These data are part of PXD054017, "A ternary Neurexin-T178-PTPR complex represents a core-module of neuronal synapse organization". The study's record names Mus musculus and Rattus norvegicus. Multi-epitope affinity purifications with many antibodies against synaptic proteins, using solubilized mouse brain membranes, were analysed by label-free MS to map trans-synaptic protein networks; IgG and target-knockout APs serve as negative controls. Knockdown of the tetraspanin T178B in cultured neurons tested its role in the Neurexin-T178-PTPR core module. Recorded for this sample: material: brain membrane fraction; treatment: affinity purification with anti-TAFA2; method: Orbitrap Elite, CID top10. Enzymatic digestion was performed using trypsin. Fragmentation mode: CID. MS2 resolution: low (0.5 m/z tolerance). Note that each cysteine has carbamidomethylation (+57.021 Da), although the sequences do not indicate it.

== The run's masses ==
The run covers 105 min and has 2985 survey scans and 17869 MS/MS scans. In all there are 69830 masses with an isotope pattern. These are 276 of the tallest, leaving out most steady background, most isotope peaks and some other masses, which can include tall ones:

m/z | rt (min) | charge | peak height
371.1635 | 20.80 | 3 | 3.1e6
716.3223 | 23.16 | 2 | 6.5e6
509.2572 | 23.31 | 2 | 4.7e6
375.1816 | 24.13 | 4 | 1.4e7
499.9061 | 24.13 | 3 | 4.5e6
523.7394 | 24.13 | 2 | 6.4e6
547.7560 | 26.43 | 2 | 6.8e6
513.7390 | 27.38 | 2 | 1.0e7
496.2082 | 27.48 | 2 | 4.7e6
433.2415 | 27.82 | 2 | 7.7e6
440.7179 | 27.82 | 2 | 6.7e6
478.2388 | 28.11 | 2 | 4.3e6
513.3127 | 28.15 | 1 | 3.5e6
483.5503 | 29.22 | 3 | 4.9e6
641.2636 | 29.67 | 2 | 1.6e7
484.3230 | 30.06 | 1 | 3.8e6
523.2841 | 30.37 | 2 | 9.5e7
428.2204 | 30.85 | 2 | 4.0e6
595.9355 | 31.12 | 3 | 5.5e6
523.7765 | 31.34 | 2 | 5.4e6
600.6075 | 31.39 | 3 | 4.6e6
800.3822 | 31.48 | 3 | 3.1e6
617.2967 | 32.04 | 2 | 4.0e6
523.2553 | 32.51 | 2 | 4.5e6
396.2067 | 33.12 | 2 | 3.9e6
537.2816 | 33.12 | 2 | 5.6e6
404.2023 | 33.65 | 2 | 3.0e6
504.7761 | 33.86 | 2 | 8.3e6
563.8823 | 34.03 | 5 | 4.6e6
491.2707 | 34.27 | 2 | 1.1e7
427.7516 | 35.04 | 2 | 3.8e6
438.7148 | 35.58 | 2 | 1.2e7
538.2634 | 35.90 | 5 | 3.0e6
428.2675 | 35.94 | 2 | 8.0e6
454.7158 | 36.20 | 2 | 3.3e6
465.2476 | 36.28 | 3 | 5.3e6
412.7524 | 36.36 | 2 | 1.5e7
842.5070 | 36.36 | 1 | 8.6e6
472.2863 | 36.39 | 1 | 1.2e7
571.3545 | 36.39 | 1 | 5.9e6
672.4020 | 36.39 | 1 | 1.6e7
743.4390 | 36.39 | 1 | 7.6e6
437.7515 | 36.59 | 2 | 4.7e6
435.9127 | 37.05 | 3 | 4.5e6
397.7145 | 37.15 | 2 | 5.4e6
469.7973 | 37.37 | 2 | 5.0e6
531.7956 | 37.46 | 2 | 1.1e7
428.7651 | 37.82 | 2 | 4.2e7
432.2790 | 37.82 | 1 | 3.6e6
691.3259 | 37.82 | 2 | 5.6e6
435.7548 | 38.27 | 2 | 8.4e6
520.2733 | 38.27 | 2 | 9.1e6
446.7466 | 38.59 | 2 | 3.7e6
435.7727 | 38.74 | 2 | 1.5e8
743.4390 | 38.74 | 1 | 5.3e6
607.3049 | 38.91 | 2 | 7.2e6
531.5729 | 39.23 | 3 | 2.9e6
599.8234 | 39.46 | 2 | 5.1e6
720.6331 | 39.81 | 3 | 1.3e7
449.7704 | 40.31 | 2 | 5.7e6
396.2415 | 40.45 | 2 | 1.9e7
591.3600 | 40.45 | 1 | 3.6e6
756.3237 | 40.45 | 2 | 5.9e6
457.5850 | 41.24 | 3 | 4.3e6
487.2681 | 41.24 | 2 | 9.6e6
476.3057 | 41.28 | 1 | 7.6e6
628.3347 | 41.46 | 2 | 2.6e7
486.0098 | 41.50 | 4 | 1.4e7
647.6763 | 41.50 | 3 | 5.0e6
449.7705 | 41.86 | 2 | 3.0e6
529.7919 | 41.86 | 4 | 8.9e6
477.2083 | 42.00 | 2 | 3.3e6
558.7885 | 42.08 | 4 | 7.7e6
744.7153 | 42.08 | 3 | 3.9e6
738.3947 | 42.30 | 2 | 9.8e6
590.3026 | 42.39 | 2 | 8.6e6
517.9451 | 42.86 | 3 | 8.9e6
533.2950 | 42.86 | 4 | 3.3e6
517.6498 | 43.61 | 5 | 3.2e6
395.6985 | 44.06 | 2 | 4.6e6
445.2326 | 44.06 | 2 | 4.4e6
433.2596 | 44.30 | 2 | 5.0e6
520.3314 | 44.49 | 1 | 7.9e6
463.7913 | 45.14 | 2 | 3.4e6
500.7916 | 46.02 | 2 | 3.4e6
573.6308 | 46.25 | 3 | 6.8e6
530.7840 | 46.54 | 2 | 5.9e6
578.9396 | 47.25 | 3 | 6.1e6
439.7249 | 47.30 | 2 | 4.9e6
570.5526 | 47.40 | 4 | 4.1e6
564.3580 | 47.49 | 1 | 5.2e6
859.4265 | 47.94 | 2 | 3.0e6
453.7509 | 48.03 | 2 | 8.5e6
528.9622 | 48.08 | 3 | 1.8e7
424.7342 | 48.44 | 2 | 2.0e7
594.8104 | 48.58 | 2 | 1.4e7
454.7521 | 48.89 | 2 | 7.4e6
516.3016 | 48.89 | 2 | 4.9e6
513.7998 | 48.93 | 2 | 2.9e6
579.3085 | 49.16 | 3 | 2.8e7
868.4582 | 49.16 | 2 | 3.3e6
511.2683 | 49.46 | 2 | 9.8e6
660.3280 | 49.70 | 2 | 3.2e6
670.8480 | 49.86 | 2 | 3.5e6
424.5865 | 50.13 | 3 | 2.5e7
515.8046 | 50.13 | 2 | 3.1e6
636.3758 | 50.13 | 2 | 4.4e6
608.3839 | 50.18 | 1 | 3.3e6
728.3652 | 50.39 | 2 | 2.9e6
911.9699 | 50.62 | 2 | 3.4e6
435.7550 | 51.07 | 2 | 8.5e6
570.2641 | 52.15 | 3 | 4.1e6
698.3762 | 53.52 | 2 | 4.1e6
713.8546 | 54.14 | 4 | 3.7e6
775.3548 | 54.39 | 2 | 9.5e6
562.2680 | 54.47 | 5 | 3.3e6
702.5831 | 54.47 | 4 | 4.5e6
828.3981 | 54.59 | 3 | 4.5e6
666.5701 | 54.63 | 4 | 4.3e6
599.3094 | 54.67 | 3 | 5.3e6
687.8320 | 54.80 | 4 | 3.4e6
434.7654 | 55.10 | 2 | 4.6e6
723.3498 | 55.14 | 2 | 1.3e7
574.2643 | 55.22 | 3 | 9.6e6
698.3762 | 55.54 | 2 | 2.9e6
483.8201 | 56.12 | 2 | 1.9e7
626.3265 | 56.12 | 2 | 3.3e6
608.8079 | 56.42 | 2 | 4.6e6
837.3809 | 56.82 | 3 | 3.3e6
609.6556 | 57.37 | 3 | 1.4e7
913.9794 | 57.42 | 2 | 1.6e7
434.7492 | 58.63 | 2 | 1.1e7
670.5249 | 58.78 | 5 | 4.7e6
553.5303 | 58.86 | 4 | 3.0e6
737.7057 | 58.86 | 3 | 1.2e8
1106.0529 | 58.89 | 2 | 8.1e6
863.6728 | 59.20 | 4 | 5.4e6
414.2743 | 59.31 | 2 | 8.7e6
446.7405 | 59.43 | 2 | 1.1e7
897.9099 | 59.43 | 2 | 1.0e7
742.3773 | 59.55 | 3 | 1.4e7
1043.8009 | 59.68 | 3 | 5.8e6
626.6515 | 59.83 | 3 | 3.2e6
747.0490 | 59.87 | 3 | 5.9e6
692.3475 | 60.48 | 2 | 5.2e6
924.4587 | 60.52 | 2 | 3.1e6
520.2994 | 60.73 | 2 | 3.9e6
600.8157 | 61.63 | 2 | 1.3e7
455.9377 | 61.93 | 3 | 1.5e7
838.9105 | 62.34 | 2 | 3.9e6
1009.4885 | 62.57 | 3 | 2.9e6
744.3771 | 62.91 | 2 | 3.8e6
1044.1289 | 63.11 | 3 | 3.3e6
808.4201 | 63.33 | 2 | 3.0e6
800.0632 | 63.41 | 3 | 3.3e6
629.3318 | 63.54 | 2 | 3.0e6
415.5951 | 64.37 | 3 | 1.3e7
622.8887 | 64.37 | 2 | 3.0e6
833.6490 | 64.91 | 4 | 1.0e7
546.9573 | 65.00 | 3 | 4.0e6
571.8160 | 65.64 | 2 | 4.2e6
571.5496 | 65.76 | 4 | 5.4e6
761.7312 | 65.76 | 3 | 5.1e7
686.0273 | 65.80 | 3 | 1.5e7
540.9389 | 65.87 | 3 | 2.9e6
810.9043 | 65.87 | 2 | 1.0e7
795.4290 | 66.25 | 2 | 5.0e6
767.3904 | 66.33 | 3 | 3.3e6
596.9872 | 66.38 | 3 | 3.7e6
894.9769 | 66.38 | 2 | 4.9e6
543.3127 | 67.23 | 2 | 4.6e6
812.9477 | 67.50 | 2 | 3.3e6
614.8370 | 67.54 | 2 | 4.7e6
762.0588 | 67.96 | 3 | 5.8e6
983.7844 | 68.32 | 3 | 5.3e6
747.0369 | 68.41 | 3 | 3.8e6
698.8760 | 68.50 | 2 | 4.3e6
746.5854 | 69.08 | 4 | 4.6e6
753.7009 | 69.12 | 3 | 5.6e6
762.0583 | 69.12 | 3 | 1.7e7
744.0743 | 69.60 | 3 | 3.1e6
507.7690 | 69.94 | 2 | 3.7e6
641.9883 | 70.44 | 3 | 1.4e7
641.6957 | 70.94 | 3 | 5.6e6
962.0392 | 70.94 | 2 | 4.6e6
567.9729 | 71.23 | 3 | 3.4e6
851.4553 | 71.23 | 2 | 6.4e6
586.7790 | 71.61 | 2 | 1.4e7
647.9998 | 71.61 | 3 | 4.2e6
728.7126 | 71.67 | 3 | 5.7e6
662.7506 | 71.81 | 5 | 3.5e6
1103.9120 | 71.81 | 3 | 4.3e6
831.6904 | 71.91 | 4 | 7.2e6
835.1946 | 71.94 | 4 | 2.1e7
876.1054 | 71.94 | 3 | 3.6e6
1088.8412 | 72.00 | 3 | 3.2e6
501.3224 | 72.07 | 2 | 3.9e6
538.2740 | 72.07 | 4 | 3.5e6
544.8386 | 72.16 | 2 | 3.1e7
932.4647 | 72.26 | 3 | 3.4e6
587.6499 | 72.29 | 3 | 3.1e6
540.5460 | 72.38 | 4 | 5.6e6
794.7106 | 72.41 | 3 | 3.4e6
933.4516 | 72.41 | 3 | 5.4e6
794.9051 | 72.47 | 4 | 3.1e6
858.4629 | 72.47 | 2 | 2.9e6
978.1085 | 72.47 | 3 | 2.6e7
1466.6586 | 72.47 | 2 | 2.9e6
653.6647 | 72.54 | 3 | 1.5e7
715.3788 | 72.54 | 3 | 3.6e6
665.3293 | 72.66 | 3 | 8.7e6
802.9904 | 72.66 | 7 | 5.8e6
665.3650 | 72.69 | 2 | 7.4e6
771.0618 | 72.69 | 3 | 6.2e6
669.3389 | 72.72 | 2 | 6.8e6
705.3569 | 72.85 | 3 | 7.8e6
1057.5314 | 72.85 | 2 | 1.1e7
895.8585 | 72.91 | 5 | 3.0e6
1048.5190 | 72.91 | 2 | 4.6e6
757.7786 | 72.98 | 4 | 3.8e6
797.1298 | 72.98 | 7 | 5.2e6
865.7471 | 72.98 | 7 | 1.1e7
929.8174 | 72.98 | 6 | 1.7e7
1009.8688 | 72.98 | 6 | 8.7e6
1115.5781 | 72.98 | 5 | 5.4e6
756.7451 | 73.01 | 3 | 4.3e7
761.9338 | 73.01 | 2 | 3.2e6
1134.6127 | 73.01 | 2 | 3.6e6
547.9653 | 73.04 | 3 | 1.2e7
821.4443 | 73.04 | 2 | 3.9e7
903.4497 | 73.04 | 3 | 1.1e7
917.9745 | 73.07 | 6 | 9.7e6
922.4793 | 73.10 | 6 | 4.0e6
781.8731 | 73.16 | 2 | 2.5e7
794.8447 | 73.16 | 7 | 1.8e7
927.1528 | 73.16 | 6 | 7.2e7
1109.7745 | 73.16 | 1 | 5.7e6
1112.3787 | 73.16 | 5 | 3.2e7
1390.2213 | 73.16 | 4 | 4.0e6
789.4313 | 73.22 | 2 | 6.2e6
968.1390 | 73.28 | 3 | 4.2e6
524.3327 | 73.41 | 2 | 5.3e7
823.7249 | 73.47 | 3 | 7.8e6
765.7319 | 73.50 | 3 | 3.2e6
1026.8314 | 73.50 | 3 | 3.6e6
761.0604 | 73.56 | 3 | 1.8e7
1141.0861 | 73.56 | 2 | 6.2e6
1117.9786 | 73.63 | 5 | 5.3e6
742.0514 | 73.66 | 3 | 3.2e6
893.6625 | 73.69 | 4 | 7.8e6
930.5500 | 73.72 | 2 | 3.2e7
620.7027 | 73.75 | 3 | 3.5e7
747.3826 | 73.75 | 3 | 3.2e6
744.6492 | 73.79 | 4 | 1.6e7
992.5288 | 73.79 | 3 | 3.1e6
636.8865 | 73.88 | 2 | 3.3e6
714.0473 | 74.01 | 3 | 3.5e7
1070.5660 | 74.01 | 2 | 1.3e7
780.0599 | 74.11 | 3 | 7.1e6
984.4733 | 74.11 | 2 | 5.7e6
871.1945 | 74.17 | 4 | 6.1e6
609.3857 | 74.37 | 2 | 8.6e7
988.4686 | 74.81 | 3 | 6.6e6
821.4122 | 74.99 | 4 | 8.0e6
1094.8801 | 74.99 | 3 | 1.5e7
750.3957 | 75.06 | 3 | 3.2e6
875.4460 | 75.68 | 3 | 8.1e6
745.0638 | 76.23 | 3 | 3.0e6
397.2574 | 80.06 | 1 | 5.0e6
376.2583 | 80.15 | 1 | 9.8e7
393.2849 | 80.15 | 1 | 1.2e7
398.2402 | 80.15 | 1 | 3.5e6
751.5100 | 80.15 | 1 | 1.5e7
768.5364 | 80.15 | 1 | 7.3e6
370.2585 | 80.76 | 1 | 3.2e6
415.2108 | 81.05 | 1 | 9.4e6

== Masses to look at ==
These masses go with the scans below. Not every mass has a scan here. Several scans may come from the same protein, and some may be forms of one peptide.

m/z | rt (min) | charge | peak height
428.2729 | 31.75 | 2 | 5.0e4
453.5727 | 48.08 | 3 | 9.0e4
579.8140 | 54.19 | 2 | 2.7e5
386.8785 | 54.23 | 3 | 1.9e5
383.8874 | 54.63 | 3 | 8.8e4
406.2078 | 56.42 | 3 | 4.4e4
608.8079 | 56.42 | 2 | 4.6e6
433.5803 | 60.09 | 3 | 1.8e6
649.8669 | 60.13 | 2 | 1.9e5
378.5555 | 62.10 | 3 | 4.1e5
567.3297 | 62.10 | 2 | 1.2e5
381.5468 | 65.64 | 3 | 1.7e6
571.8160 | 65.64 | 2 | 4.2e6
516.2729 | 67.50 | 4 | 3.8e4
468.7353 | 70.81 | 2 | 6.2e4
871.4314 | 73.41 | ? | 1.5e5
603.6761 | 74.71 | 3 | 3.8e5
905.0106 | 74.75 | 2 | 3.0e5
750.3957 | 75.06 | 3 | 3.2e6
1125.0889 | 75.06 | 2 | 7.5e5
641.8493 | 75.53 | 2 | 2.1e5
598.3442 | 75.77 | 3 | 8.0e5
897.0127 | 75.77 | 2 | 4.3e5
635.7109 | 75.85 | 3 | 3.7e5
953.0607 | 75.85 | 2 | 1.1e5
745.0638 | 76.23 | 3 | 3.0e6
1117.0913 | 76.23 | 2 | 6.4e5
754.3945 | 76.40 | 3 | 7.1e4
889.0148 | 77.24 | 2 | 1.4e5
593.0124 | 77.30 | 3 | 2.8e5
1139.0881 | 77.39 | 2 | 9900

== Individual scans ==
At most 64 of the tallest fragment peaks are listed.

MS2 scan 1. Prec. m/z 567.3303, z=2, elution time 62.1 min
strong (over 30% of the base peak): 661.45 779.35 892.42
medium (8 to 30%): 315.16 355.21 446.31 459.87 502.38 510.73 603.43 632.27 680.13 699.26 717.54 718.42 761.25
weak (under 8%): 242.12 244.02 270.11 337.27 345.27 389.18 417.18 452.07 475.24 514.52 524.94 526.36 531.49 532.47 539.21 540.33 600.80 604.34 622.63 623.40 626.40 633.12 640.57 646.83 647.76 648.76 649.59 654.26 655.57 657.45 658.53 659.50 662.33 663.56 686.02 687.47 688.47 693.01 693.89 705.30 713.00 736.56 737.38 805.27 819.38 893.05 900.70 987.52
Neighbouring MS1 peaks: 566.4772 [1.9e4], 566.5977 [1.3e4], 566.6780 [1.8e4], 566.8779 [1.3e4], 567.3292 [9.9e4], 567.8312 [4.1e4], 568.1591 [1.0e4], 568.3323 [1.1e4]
Top hit: IKLFWMPAK, probability 0.99
Labelled peaks: 242.12 b2, 315.16 y3, 337.27 b3-H2O, 355.21 b3, 446.31 y4, 502.38 b4, 510.73 y8++, 632.27 y5, 633.12 y5 isotope, 688.47 b5, 779.35 y6, 819.38 b6, 892.42 y7, 987.52 b8

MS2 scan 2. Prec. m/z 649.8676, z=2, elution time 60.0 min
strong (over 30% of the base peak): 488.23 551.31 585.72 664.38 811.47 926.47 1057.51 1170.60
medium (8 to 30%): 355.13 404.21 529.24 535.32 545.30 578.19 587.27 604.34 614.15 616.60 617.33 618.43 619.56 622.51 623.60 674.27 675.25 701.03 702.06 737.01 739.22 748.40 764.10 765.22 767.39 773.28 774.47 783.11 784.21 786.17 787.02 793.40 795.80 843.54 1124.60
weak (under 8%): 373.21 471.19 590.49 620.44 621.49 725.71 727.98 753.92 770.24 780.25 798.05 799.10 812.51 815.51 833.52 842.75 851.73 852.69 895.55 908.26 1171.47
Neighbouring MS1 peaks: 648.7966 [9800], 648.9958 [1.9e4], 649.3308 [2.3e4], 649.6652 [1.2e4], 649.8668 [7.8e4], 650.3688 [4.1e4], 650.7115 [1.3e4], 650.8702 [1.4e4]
Top hit: KLMDFLFTKR, probability 0.99
Labelled peaks: 355.13 b3-H2O, 373.21 b3, 404.21 y3, 471.19 b4-NH3, 488.23 b4, 529.24 y8++, 551.31 y4, 585.72 y9++, 617.33 b5-H2O, 664.38 y5, 748.40 b6, 793.40 y6-H2O, 811.47 y6, 812.51 y6 isotope, 895.55 b7, 926.47 y7, 1057.51 y8, 1124.60 b9, 1170.60 y9, 1171.47 y9 isotope

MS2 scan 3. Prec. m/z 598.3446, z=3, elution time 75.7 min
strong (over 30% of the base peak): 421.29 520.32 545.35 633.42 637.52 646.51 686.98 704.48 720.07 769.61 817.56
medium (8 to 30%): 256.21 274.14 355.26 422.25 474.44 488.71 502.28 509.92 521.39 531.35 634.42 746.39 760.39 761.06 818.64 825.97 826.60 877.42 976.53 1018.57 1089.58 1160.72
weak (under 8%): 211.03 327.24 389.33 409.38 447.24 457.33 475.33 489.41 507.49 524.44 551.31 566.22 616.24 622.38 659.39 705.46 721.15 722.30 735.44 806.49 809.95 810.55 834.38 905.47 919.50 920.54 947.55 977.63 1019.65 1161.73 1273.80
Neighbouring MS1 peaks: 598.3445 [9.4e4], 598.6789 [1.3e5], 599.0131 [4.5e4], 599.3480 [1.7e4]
Top hit: AAIVFPM(+15.99)MVLALVFVR, probability 0.95
Labelled peaks: 256.21 b3, 274.14 y2, 327.24 a4, 355.26 b4, 409.38 y7++, 421.29 y3, 422.25 y3 isotope, 488.71 b9++, 502.28 b5, 520.32 y4, 521.39 y4 isotope, 524.44 y9++, 545.35 b10++, 633.42 y5, 634.42 y5 isotope, 637.52 b12++, 646.51 y11++, 686.98 b13++, 704.48 y6, 705.46 y6 isotope, 720.07 y12++, 746.39 b7, 760.39 b14++, 769.61 y13++, 809.95 b15++, 817.56 y7, 818.64 y7 isotope, 825.97 y14++, 877.42 b8, 976.53 b9, 977.63 b9 isotope, 1089.58 b10, 1160.72 b11, 1161.73 b11 isotope, 1273.80 b12

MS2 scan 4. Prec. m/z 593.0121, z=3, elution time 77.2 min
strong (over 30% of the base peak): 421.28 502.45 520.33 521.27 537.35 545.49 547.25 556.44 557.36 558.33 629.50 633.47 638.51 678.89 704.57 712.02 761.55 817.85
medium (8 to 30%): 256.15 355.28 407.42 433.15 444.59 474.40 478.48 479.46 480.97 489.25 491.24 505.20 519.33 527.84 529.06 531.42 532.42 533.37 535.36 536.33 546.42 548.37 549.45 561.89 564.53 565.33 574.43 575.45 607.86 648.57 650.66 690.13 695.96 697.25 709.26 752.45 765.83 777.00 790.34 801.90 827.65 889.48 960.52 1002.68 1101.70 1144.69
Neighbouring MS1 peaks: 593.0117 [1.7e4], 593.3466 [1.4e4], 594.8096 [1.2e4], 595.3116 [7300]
Against scan 3, this peptide measures about 16.00 Da lighter. The peaks in common include scan 3's b3, b4, b5, y3, y4, y5 and y6. Shifted by that mass, divided by the ion's charge: that scan's b9 to 960.52, b9++ to 480.97, b10++ to 537.35, b11 to 1144.69, b12++ to 629.50.
Top hit: AAIVFPMMVLALVFVR, probability 0.99
Labelled peaks: 256.15 b3, 355.28 b4, 421.28 y3, 474.40 a5, 480.97 b9++, 502.45 b5, 520.33 y4, 521.27 y4 isotope, 537.35 b10++, 629.50 b12++, 633.47 y5, 638.51 y11++, 678.89 b13++, 704.57 y6, 712.02 y12++, 761.55 y13++, 801.90 b15++, 817.85 y7 or y14++, 960.52 b9, 1144.69 b11

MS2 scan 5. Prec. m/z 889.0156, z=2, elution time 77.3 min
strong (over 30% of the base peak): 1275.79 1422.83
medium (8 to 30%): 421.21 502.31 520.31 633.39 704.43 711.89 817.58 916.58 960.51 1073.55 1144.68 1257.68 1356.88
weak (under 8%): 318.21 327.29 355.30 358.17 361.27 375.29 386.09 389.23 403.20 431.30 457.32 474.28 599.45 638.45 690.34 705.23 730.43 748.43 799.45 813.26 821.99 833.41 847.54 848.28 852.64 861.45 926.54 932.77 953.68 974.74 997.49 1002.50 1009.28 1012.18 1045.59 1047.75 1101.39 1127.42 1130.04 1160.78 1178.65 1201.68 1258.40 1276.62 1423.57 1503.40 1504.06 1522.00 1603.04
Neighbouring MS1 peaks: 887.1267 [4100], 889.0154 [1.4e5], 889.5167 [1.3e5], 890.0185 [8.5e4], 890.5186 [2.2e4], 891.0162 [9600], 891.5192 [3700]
Same neutral mass as scan 4, at another charge and at about the same time. Recurring here: that scan's b9, b11, y3, y4, y5, y6, y11++ and y12++.
Top hit: AAIVFPMMVLALVFVR, probability 0.99
Labelled peaks: 327.29 a4, 355.30 b4, 403.20 y3-H2O, 421.21 y3, 474.28 a5, 502.31 b5, 520.31 y4, 599.45 b6, 633.39 y5, 638.45 y11++, 704.43 y6, 711.89 y12++, 817.58 y7, 861.45 b8, 916.58 y8, 960.51 b9, 1045.59 a10, 1047.75 y9, 1073.55 b10, 1144.68 b11, 1178.65 y10, 1257.68 b12, 1275.79 y11, 1276.62 y11 isotope, 1356.88 b13, 1422.83 y12, 1522.00 y13

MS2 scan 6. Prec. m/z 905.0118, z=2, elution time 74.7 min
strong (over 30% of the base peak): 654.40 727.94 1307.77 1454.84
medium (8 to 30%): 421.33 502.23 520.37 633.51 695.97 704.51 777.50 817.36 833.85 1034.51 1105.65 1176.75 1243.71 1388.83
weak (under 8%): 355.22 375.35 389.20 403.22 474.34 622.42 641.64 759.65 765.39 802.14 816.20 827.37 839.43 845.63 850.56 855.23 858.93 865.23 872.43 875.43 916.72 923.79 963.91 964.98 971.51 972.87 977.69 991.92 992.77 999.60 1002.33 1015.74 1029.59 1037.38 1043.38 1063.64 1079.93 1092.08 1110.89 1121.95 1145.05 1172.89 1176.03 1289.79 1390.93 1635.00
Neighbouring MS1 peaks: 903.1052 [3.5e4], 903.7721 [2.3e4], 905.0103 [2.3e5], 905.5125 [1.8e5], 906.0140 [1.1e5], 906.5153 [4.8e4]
Against scan 3, this peptide measures about 16.00 Da heavier. Recurring here: scan 3's b4, b5, y3, y4, y5 and y6. Moved by the same mass, divided by the ion's charge: that scan's b10 to 1105.65, b11 to 1176.75, b12 to 1289.79, y11++ to 654.40, y12++ to 727.94.
Top hit: AAIVFPM(+15.99)M(+15.99)VLALVFVR, probability 0.99
Labelled peaks: 355.22 b4, 403.22 y3-H2O, 421.33 y3, 474.34 a5, 502.23 b5, 520.37 y4, 633.51 y5, 654.40 y11++, 704.51 y6, 727.94 y12++, 777.50 y13++, 833.85 y14++, 875.43 b8-H2O, 916.72 y8, 1063.64 y9, 1105.65 b10, 1176.75 b11, 1289.79 b12, 1307.77 y11, 1388.83 b13, 1454.84 y12, 1635.00 b15

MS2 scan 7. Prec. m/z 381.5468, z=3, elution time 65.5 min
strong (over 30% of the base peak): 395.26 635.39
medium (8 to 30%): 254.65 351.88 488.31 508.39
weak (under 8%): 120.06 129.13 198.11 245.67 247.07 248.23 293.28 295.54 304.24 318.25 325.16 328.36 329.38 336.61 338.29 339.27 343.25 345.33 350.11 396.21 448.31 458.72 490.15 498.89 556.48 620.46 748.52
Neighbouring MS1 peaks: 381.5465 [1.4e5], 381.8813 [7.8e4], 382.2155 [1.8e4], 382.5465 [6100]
Against scan 2, this peptide measures about 156.10 Da lighter. Recurring here: scan 2's b4 and b6. Shifted by that mass: that scan's y3 to 248.23 (y2 here), y4 to 395.26 (y3 here), y5 to 508.39 (y4 here).
Top hit: KLMDFLFTK, probability 0.99
Labelled peaks: 120.06 imm(F), 129.13 y1-H2O, 198.11 y3++, 248.23 y2, 254.65 y4++, 318.25 b5++, 328.36 y5++, 395.26 y3, 396.21 y3 isotope, 448.31 b7++, 488.31 b4, 508.39 y4, 635.39 b5, 748.52 b6

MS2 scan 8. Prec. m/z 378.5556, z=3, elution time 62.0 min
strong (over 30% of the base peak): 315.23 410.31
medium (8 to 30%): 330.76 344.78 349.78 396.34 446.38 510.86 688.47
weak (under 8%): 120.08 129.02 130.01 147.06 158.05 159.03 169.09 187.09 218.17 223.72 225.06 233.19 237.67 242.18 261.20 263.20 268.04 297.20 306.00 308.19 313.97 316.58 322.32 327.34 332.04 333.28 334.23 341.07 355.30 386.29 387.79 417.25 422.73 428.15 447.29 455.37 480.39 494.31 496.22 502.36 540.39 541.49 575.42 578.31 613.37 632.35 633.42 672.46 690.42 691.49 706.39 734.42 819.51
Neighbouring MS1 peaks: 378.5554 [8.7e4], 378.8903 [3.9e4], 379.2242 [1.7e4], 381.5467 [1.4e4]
The same neutral mass as scan 1, at another charge and at about the same time. Recurring here: that scan's b2, b4, b5, b6, y3, y4, y5 and y8++.
Top hit: IKLFWMPAK, probability 0.99
Labelled peaks: 120.08 imm(F), 147.06 y1, 223.72 y4++, 242.18 b2, 297.20 y3-H2O, 315.23 y3, 344.78 b5++, 410.31 b6++, 446.38 y4, 447.29 y4 isotope, 502.36 b4, 510.86 y8++, 632.35 y5, 688.47 b5, 819.51 b6

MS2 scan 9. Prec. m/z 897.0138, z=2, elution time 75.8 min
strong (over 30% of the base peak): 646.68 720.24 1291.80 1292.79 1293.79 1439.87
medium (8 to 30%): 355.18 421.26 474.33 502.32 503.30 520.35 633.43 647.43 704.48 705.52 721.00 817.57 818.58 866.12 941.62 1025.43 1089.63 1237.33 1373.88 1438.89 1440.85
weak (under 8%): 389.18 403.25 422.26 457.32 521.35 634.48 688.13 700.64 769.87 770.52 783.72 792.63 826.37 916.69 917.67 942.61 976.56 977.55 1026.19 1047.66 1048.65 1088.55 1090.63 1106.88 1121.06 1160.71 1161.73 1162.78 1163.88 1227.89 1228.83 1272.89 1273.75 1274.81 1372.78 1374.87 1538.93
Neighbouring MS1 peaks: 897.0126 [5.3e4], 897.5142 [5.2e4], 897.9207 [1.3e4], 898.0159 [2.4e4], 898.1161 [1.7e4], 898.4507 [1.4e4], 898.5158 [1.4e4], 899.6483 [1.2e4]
Same neutral mass as scan 3, at another charge and at about the same time. The peaks in common include scan 3's b11, y3, y4, y5, y6, y7, y11++ and y12++.
Top hit: AAIVFPM(+15.99)MVLALVFVR, probability 0.80; alternatively AAIVFPMM(+15.99)VLALVFVR, probability 0.15
The site of the modification is ambiguous.
Labelled peaks (best match): 355.18 b4, 403.25 y3-H2O, 421.26 y3, 422.26 y3 isotope, 474.33 a5, 502.32 b5, 520.35 y4, 521.35 y4 isotope, 633.43 y5, 634.48 y5 isotope, 646.68 y11++, 704.48 y6, 705.52 y6 isotope, 720.24 y12++, 817.57 y7, 818.58 y7 isotope, 916.69 y8, 976.56 b9, 1047.66 y9, 1089.63 b10, 1090.63 b10 isotope, 1160.71 b11, 1274.81 y11-NH3, 1291.80 y11, 1372.78 b13, 1438.89 y12

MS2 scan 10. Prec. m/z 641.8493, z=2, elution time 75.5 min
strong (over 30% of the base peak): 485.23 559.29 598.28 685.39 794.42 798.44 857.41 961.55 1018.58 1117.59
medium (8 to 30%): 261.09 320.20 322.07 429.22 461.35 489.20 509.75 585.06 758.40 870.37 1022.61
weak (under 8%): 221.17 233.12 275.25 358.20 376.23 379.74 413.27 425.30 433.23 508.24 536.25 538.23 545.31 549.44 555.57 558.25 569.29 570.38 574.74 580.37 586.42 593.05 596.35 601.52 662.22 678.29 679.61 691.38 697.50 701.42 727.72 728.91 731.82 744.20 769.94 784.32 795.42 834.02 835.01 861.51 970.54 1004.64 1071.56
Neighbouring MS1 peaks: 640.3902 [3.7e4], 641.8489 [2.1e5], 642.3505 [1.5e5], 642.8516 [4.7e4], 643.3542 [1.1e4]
Top hit: FIPMPVLYGVF, probability 0.99
Labelled peaks: 233.12 a2, 261.09 b2, 322.07 y3, 358.20 b3, 461.35 a4, 485.23 y4, 489.20 b4, 558.25 a5, 586.42 b5, 598.28 y5, 685.39 b6, 697.50 y6, 794.42 y7, 795.42 y7 isotope, 798.44 b7, 961.55 b8, 1018.58 b9, 1022.61 y9, 1117.59 b10

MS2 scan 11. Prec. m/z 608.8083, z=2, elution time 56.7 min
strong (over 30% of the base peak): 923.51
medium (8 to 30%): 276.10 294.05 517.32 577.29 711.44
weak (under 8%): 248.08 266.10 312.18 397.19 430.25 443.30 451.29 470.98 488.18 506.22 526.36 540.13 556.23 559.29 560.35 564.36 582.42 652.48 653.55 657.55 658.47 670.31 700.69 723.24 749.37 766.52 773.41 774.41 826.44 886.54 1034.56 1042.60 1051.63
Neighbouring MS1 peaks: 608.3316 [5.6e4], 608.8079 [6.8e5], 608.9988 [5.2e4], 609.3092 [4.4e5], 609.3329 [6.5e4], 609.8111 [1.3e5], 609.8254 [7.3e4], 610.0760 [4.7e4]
Top hit: (+27.99)-HQPDFIYLR, probability 0.85
Labelled peaks: 266.10 a2, 276.10 b2-H2O, 294.05 b2, 451.29 y3, 488.18 b4-H2O, 506.22 b4, 517.32 y8-H2O++, 564.36 y4, 711.44 y5, 826.44 y6, 923.51 y7, 1034.56 y8-NH3, 1051.63 y8

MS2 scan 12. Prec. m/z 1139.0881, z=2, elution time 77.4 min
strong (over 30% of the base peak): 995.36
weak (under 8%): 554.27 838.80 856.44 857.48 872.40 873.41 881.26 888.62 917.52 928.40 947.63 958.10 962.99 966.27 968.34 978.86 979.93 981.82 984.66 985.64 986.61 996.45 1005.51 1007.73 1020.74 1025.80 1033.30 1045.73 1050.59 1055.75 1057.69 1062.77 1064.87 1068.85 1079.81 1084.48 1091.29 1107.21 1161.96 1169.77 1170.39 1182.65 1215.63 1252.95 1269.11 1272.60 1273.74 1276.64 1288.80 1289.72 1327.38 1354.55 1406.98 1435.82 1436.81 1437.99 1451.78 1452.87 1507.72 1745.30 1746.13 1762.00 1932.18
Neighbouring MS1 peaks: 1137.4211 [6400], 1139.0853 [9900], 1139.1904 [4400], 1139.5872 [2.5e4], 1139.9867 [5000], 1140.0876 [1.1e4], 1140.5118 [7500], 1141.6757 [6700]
Top hit: (+27.99)-FIPM(+15.99)PVLYGVFLYMGASSLK, probability 0.40
Labelled peaks: 856.44 y8, 995.36 y18++, 1005.51 b8, 1215.63 y11, 1272.60 y12, 1273.74 y12 isotope, 1435.82 y13

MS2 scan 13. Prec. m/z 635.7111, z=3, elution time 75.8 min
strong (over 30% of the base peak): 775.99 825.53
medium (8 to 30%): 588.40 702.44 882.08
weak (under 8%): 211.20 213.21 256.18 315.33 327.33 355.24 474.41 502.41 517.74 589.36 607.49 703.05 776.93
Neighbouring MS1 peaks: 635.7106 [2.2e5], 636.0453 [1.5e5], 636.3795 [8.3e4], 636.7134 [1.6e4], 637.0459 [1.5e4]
Compared with scan 5, the neutral mass is about 128.09 Da heavier. The peaks in common include that scan's b4 and b5. Shifted by that mass, divided by the ion's charge: scan 5's y12++ to 775.99 (y13++ here).
Top hit: AAIVFPMMVLALVFVRK, probability 0.90
Labelled peaks: 256.18 b3, 355.24 b4, 502.41 b5, 517.74 y13+++, 588.40 y10++, 702.44 y12++ or a7, 775.99 y13++, 825.53 y14++, 882.08 y15++

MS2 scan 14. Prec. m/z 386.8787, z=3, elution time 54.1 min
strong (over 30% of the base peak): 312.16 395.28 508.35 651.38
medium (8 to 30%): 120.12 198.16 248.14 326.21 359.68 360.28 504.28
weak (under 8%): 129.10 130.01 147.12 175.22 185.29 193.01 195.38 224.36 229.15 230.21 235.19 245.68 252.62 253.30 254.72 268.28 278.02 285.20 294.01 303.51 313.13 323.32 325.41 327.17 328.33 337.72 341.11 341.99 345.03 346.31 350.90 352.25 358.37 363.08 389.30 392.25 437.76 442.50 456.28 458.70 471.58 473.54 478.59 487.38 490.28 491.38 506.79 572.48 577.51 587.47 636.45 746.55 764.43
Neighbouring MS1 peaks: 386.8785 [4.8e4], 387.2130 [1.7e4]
Against scan 7, this peptide measures about 16.00 Da heavier. Shared peaks include that scan's y2, y3, y3++, y4, y4++ and y5++. Shifted by that mass, divided by the ion's charge: that scan's b4 to 504.28, b5 to 651.38, b5++ to 326.21, b6 to 764.43, b7++ to 456.28.
Top hit: KLM(+15.99)DFLFTK, probability 0.99
Labelled peaks: 120.12 imm(F), 129.10 y1-H2O, 147.12 y1, 198.16 y3++, 248.14 y2, 254.72 y4++, 326.21 b5++, 328.33 y5++, 395.28 y3, 456.28 b7++, 504.28 b4, 508.35 y4, 651.38 b5, 764.43 b6

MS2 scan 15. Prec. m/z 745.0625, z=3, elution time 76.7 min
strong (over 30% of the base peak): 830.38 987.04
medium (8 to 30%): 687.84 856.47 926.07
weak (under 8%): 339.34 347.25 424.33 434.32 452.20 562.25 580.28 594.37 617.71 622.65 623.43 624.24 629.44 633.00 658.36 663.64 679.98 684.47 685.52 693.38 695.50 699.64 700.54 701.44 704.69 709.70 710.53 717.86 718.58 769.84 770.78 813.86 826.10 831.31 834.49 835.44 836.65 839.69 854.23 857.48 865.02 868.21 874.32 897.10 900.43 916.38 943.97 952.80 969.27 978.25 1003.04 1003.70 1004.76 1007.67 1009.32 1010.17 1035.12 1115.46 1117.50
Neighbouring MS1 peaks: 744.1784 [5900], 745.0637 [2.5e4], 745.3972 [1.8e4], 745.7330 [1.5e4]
Top hit: FIPMPVLYGVFLYMGASSLK, probability 0.99
Labelled peaks: 434.32 y4, 685.52 b6, 693.38 y7, 856.47 y8, 857.48 y8 isotope, 987.04 y18++

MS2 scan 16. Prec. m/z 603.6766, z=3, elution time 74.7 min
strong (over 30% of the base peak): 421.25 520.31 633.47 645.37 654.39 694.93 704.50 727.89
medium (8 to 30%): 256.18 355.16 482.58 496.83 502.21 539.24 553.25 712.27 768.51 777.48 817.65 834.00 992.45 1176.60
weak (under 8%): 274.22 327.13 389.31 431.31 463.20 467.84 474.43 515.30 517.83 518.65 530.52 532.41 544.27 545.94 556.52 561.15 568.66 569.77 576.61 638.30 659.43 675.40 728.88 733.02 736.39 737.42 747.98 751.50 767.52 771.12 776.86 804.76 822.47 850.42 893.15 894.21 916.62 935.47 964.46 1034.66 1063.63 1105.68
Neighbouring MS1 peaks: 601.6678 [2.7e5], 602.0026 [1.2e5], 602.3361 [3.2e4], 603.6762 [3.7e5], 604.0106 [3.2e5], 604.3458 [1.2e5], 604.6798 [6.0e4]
Same neutral mass as scan 6, at another charge and at about the same time. The peaks in common include that scan's y5, y6, y8, y9, y11++, y12++, y13++ and y14++.
Top hit: AAIVFPM(+15.99)M(+15.99)VLALVFVR, probability 0.99
Labelled peaks: 256.18 b3, 274.22 y2, 355.16 b4, 421.25 y3, 496.83 b9++, 502.21 b5, 520.31 y4, 532.41 y9++, 544.27 b10-H2O++, 553.25 b10++, 633.47 y5, 645.37 b12++, 654.39 y11++, 694.93 b13++, 704.50 y6, 727.89 y12++, 768.51 b14++, 777.48 y13++, 817.65 y7, 834.00 y14++, 916.62 y8, 992.45 b9, 1063.63 y9, 1105.68 b10, 1176.60 b11

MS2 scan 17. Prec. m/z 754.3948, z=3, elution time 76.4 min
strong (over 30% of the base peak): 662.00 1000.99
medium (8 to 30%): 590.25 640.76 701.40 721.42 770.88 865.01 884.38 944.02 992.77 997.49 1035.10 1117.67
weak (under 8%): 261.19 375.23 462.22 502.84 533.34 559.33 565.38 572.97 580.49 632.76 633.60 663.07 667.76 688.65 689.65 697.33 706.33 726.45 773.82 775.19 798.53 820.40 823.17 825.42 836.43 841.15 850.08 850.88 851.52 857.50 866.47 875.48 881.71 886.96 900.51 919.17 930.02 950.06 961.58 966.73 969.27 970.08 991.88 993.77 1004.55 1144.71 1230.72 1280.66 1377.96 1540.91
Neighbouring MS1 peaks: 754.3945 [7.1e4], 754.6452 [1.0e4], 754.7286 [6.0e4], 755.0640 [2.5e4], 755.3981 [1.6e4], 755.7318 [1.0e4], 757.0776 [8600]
Compared with scan 15, the neutral mass is about 28.00 Da heavier. Moved by the same mass, divided by the ion's charge: that scan's y4 to 462.22, y7 to 721.42, y8 to 884.38, y18++ to 1000.99.
Top hit: FIPMPVLYGVFLYMGASS(+27.99)LK, probability 0.85; alternatively FIPMPVLYGVFLYMGAS(+27.99)SLK, probability 0.05
The site of the modification is ambiguous.
Labelled peaks (best match): 261.19 b2, 375.23 y3, 462.22 y4, 533.34 y5, 559.33 b10++, 572.97 y10++, 590.25 y6, 721.42 y7, 770.88 b13++, 798.53 b7, 836.43 b14++, 865.01 b15++, 866.47 y8-H2O, 884.38 y8, 886.96 y16++, 900.51 b16++, 961.58 b8, 992.77 b18-H2O++ or y18-NH3++, 997.49 y9, 1000.99 y18++, 1117.67 b10, 1144.71 y10, 1377.96 b12, 1540.91 b13

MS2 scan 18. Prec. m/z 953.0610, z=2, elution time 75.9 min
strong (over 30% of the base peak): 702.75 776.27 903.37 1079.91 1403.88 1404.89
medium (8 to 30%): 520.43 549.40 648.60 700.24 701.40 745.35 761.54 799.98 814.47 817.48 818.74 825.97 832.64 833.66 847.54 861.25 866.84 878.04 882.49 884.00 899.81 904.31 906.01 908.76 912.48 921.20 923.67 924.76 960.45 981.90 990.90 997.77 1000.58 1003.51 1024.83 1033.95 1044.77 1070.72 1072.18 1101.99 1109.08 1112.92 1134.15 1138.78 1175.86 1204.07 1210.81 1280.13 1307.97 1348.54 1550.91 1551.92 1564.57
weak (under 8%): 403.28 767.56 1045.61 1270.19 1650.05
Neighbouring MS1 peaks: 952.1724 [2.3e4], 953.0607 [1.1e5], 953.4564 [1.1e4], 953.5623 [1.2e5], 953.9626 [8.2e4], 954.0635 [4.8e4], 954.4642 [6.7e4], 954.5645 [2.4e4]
Compared with scan 5, the neutral mass is about 128.09 Da heavier. Shared peaks include that scan's b9. Shifted by that mass: scan 5's y3 to 549.40 (y4 here), y4 to 648.60 (y5 here), y5 to 761.54 (y6 here), y6 to 832.64 (y7 here), y8 to 1044.77 (y9 here).
Top hit: AAIVFPMMVLALVFVRK, probability 0.99
Labelled peaks: 549.40 y4, 648.60 y5, 702.75 y12++, 761.54 y6, 776.27 y13++, 832.64 y7, 833.66 y7 isotope, 960.45 b9, 1044.77 y9, 1175.86 y10, 1403.88 y12, 1404.89 y12 isotope, 1550.91 y13, 1551.92 y13 isotope, 1650.05 y14

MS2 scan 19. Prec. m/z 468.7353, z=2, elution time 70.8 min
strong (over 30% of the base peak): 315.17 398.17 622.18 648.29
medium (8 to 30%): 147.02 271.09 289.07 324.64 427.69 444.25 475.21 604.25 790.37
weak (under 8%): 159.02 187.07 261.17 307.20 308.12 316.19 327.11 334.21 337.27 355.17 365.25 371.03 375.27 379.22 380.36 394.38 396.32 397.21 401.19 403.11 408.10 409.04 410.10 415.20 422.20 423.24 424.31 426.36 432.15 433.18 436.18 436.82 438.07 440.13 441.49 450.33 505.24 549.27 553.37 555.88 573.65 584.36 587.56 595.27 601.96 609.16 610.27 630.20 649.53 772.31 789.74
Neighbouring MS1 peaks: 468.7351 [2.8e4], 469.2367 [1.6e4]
Compared with scan 8, the neutral mass is about 197.19 Da lighter. Recurring here: scan 8's y1 and y3. Moved by the same mass: that scan's b6 to 622.18 (b4 here).
Top hit: (+27.99)-LFWM(+15.99)PAK, probability 0.90
Labelled peaks: 147.02 y1, 159.02 imm(W), 261.17 a2, 271.09 b2-H2O, 289.07 b2, 315.17 y3, 324.64 y5++, 398.17 y6++, 475.21 b3, 604.25 b4-H2O, 622.18 b4, 648.29 y5, 772.31 b6-H2O, 790.37 b6

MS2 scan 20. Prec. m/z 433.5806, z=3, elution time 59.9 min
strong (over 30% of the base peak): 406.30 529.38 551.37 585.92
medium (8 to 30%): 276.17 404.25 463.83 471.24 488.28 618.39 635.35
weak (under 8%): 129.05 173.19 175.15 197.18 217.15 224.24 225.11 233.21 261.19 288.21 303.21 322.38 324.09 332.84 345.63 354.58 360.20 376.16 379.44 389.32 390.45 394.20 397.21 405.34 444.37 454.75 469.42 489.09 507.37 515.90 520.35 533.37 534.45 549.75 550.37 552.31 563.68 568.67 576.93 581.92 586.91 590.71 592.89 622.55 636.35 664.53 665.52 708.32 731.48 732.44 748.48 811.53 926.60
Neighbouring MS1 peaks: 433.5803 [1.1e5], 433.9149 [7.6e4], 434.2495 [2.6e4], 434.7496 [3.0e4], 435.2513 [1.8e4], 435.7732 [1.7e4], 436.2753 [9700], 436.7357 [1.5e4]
The same neutral mass as scan 2, at another charge and at about the same time. Shared peaks include that scan's b6, y3, y4, y5, y6, y7, y8++ and y9++.
Top hit: KLMDFLFTKR, probability 0.99
Labelled peaks: 175.15 y1, 225.11 b2-NH3, 276.17 y4++, 303.21 y2, 332.84 y5++, 404.25 y3, 405.34 y3 isotope, 406.30 y6++, 463.83 y7++, 471.24 b4-NH3, 488.28 b4, 489.09 b4 isotope, 520.35 y8-H2O++, 529.38 y8++, 533.37 y4-H2O, 551.37 y4, 552.31 y4 isotope, 576.93 y9-H2O++, 585.92 y9++, 618.39 b5-NH3, 635.35 b5, 636.35 b5 isotope, 664.53 y5, 665.52 y5 isotope, 748.48 b6, 811.53 y6, 926.60 y7

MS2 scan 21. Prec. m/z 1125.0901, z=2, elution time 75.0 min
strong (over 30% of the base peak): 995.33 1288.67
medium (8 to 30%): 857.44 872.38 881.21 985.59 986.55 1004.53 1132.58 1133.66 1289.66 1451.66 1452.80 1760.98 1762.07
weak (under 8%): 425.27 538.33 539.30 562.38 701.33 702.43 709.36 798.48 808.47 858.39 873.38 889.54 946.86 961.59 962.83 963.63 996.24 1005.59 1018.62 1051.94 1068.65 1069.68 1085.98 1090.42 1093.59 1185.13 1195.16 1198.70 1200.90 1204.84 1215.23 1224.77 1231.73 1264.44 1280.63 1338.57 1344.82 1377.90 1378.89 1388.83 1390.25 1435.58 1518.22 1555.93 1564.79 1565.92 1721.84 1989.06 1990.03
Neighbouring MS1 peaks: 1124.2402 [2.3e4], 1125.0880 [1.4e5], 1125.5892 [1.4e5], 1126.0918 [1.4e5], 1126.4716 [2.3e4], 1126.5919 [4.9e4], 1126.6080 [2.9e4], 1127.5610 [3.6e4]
Compared with scan 15, the neutral mass is about 16.00 Da heavier. Moved by the same mass, divided by the ion's charge: scan 15's y7 to 709.36, y8 to 872.38, y18++ to 995.33.
Top hit: FIPMPVLYGVFLYM(+15.99)GASSLK, probability 0.99
Labelled peaks: 562.38 y6, 709.36 y7, 798.48 b7, 872.38 y8, 873.38 y8 isotope, 881.21 y16++, 961.59 b8, 985.59 y9, 995.33 y18++, 1018.62 b9, 1132.58 y10, 1133.66 y10 isotope, 1231.73 y11, 1288.67 y12, 1289.66 y12 isotope, 1377.90 b12, 1378.89 b12 isotope, 1451.66 y13, 1452.80 y13 isotope, 1564.79 y14, 1565.92 y14 isotope, 1760.98 y16, 1762.07 y16 isotope, 1989.06 y18

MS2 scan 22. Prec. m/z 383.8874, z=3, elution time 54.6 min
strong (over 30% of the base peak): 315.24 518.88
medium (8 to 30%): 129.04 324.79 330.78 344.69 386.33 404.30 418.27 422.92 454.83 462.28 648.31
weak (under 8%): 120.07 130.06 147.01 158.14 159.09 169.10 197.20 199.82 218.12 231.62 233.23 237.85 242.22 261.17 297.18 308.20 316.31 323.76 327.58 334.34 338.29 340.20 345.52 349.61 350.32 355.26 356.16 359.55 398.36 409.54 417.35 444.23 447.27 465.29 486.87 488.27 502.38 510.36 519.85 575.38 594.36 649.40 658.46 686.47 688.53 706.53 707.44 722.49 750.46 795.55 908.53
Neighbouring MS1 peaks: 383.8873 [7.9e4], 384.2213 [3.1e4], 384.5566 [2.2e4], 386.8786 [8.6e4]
Relative to scan 1, the neutral mass is about 15.99 Da heavier. Shared peaks include scan 1's b2, b3, b4, b5 and y3. Moved by the same mass, divided by the ion's charge: scan 1's y4 to 462.28, y5 to 648.31, y7 to 908.53, y8++ to 518.88.
Top hit: IKLFWM(+15.99)PAK, probability 0.99
Labelled peaks: 120.07 imm(F), 129.04 y1-H2O, 158.14 y3++, 218.12 y2, 231.62 y4++, 242.22 b2, 297.18 y3-H2O, 315.24 y3, 324.79 y5++, 344.69 b5++, 355.26 b3, 398.36 y6++, 418.27 b6++, 454.83 y7++, 462.28 y4, 502.38 b4, 518.88 y8++, 648.31 y5, 649.40 y5 isotope, 688.53 b5, 908.53 y7

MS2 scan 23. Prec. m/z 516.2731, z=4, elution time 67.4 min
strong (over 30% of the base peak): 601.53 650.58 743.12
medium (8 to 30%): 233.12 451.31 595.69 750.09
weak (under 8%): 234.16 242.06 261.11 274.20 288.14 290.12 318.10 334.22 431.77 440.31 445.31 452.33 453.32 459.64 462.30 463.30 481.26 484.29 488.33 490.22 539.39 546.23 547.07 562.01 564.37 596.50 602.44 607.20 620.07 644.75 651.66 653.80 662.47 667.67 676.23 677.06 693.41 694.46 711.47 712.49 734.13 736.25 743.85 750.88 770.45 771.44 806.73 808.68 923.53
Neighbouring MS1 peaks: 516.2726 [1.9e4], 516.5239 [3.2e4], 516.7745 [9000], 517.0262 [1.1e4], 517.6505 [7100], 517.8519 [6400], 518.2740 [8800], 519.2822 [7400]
Compared with scan 11, this peptide measures about 845.46 Da heavier. Shared peaks include scan 11's y3, y4 and y5.
Top hit: LFWMPAKHQPDFIYLR, probability 0.95
Labelled peaks: 233.12 a2, 261.11 b2, 451.31 y3, 452.33 y3 isotope, 462.30 y7++, 564.37 y4, 595.69 y14-H2O+++ or y14-NH3+++, 601.53 y14+++, 650.58 y15+++, 711.47 y5, 712.49 y5 isotope, 743.12 y12++, 750.09 b12++

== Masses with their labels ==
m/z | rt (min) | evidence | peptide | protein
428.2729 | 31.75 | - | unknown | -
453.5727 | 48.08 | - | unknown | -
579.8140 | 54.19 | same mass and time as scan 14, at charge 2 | KLM(+15.99)DFLFTK | Slc4a10
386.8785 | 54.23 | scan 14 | KLM(+15.99)DFLFTK | Slc4a10
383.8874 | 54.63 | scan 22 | IKLFWM(+15.99)PAK | Slc4a10
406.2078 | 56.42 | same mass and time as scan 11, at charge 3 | (+27.99)-HQPDFIYLR | Slc4a10 (or a close relative)
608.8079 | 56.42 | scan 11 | (+27.99)-HQPDFIYLR | Slc4a10 (or a close relative)
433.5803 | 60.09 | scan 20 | KLMDFLFTKR | Slc4a10
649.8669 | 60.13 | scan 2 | KLMDFLFTKR | Slc4a10
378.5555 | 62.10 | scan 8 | IKLFWMPAK | Slc4a10
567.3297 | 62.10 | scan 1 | IKLFWMPAK | Slc4a10
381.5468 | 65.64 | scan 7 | KLMDFLFTK | Slc4a10
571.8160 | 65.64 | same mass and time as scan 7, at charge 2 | KLMDFLFTK | Slc4a10
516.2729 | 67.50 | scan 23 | LFWMPAKHQPDFIYLR | Slc4a10
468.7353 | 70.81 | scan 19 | (+27.99)-LFWM(+15.99)PAK | Slc4a10
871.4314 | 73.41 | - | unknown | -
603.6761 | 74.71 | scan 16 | AAIVFPM(+15.99)M(+15.99)VLALVFVR | Slc4a10 (or a close relative)
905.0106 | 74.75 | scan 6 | AAIVFPM(+15.99)M(+15.99)VLALVFVR | Slc4a10 (or a close relative)
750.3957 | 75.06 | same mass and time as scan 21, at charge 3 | FIPMPVLYGVFLYM(+15.99)GASSLK | Slc4a10
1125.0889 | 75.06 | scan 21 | FIPMPVLYGVFLYM(+15.99)GASSLK | Slc4a10
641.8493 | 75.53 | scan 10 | FIPMPVLYGVF | Slc4a10 (or a close relative)
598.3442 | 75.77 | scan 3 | AAIVFPM(+15.99)MVLALVFVR | Slc4a10 (or a close relative)
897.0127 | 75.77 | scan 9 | AAIVFPM(+15.99)MVLALVFVR (site uncertain) | Slc4a10 (or a close relative)
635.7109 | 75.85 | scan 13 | AAIVFPMMVLALVFVRK | Slc4a10 (or a close relative)
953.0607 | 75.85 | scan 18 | AAIVFPMMVLALVFVRK | Slc4a10 (or a close relative)
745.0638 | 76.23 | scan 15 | FIPMPVLYGVFLYMGASSLK | Slc4a10
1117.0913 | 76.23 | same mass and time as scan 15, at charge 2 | FIPMPVLYGVFLYMGASSLK | Slc4a10
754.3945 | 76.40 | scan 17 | FIPMPVLYGVFLYMGASS(+27.99)LK (site uncertain) | Slc4a10
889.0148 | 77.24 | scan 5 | AAIVFPMMVLALVFVR | Slc4a10 (or a close relative)
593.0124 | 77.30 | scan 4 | AAIVFPMMVLALVFVR | Slc4a10 (or a close relative)
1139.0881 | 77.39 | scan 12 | (+27.99)-FIPM(+15.99)PVLYGVFLYMGASSLK (only a guess) | Slc4a10, if the peptide is right

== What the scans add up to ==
- Scans 1, 2, 3, 4, 5, 6, 7, 8, 9, 10, 11, 13, 14, 15, 16, 17, 18, 19, 20, 21, 22 and 23: 10 peptides of Sodium-driven chloride bicarbonate exchanger (Slc4a10, Q5DTL9). These scans cover residues 932-951, 959-976 and 1005-1030 of its 1118 residues. 4 of the peptides could also come from a close relative. Scan 12 may belong here too.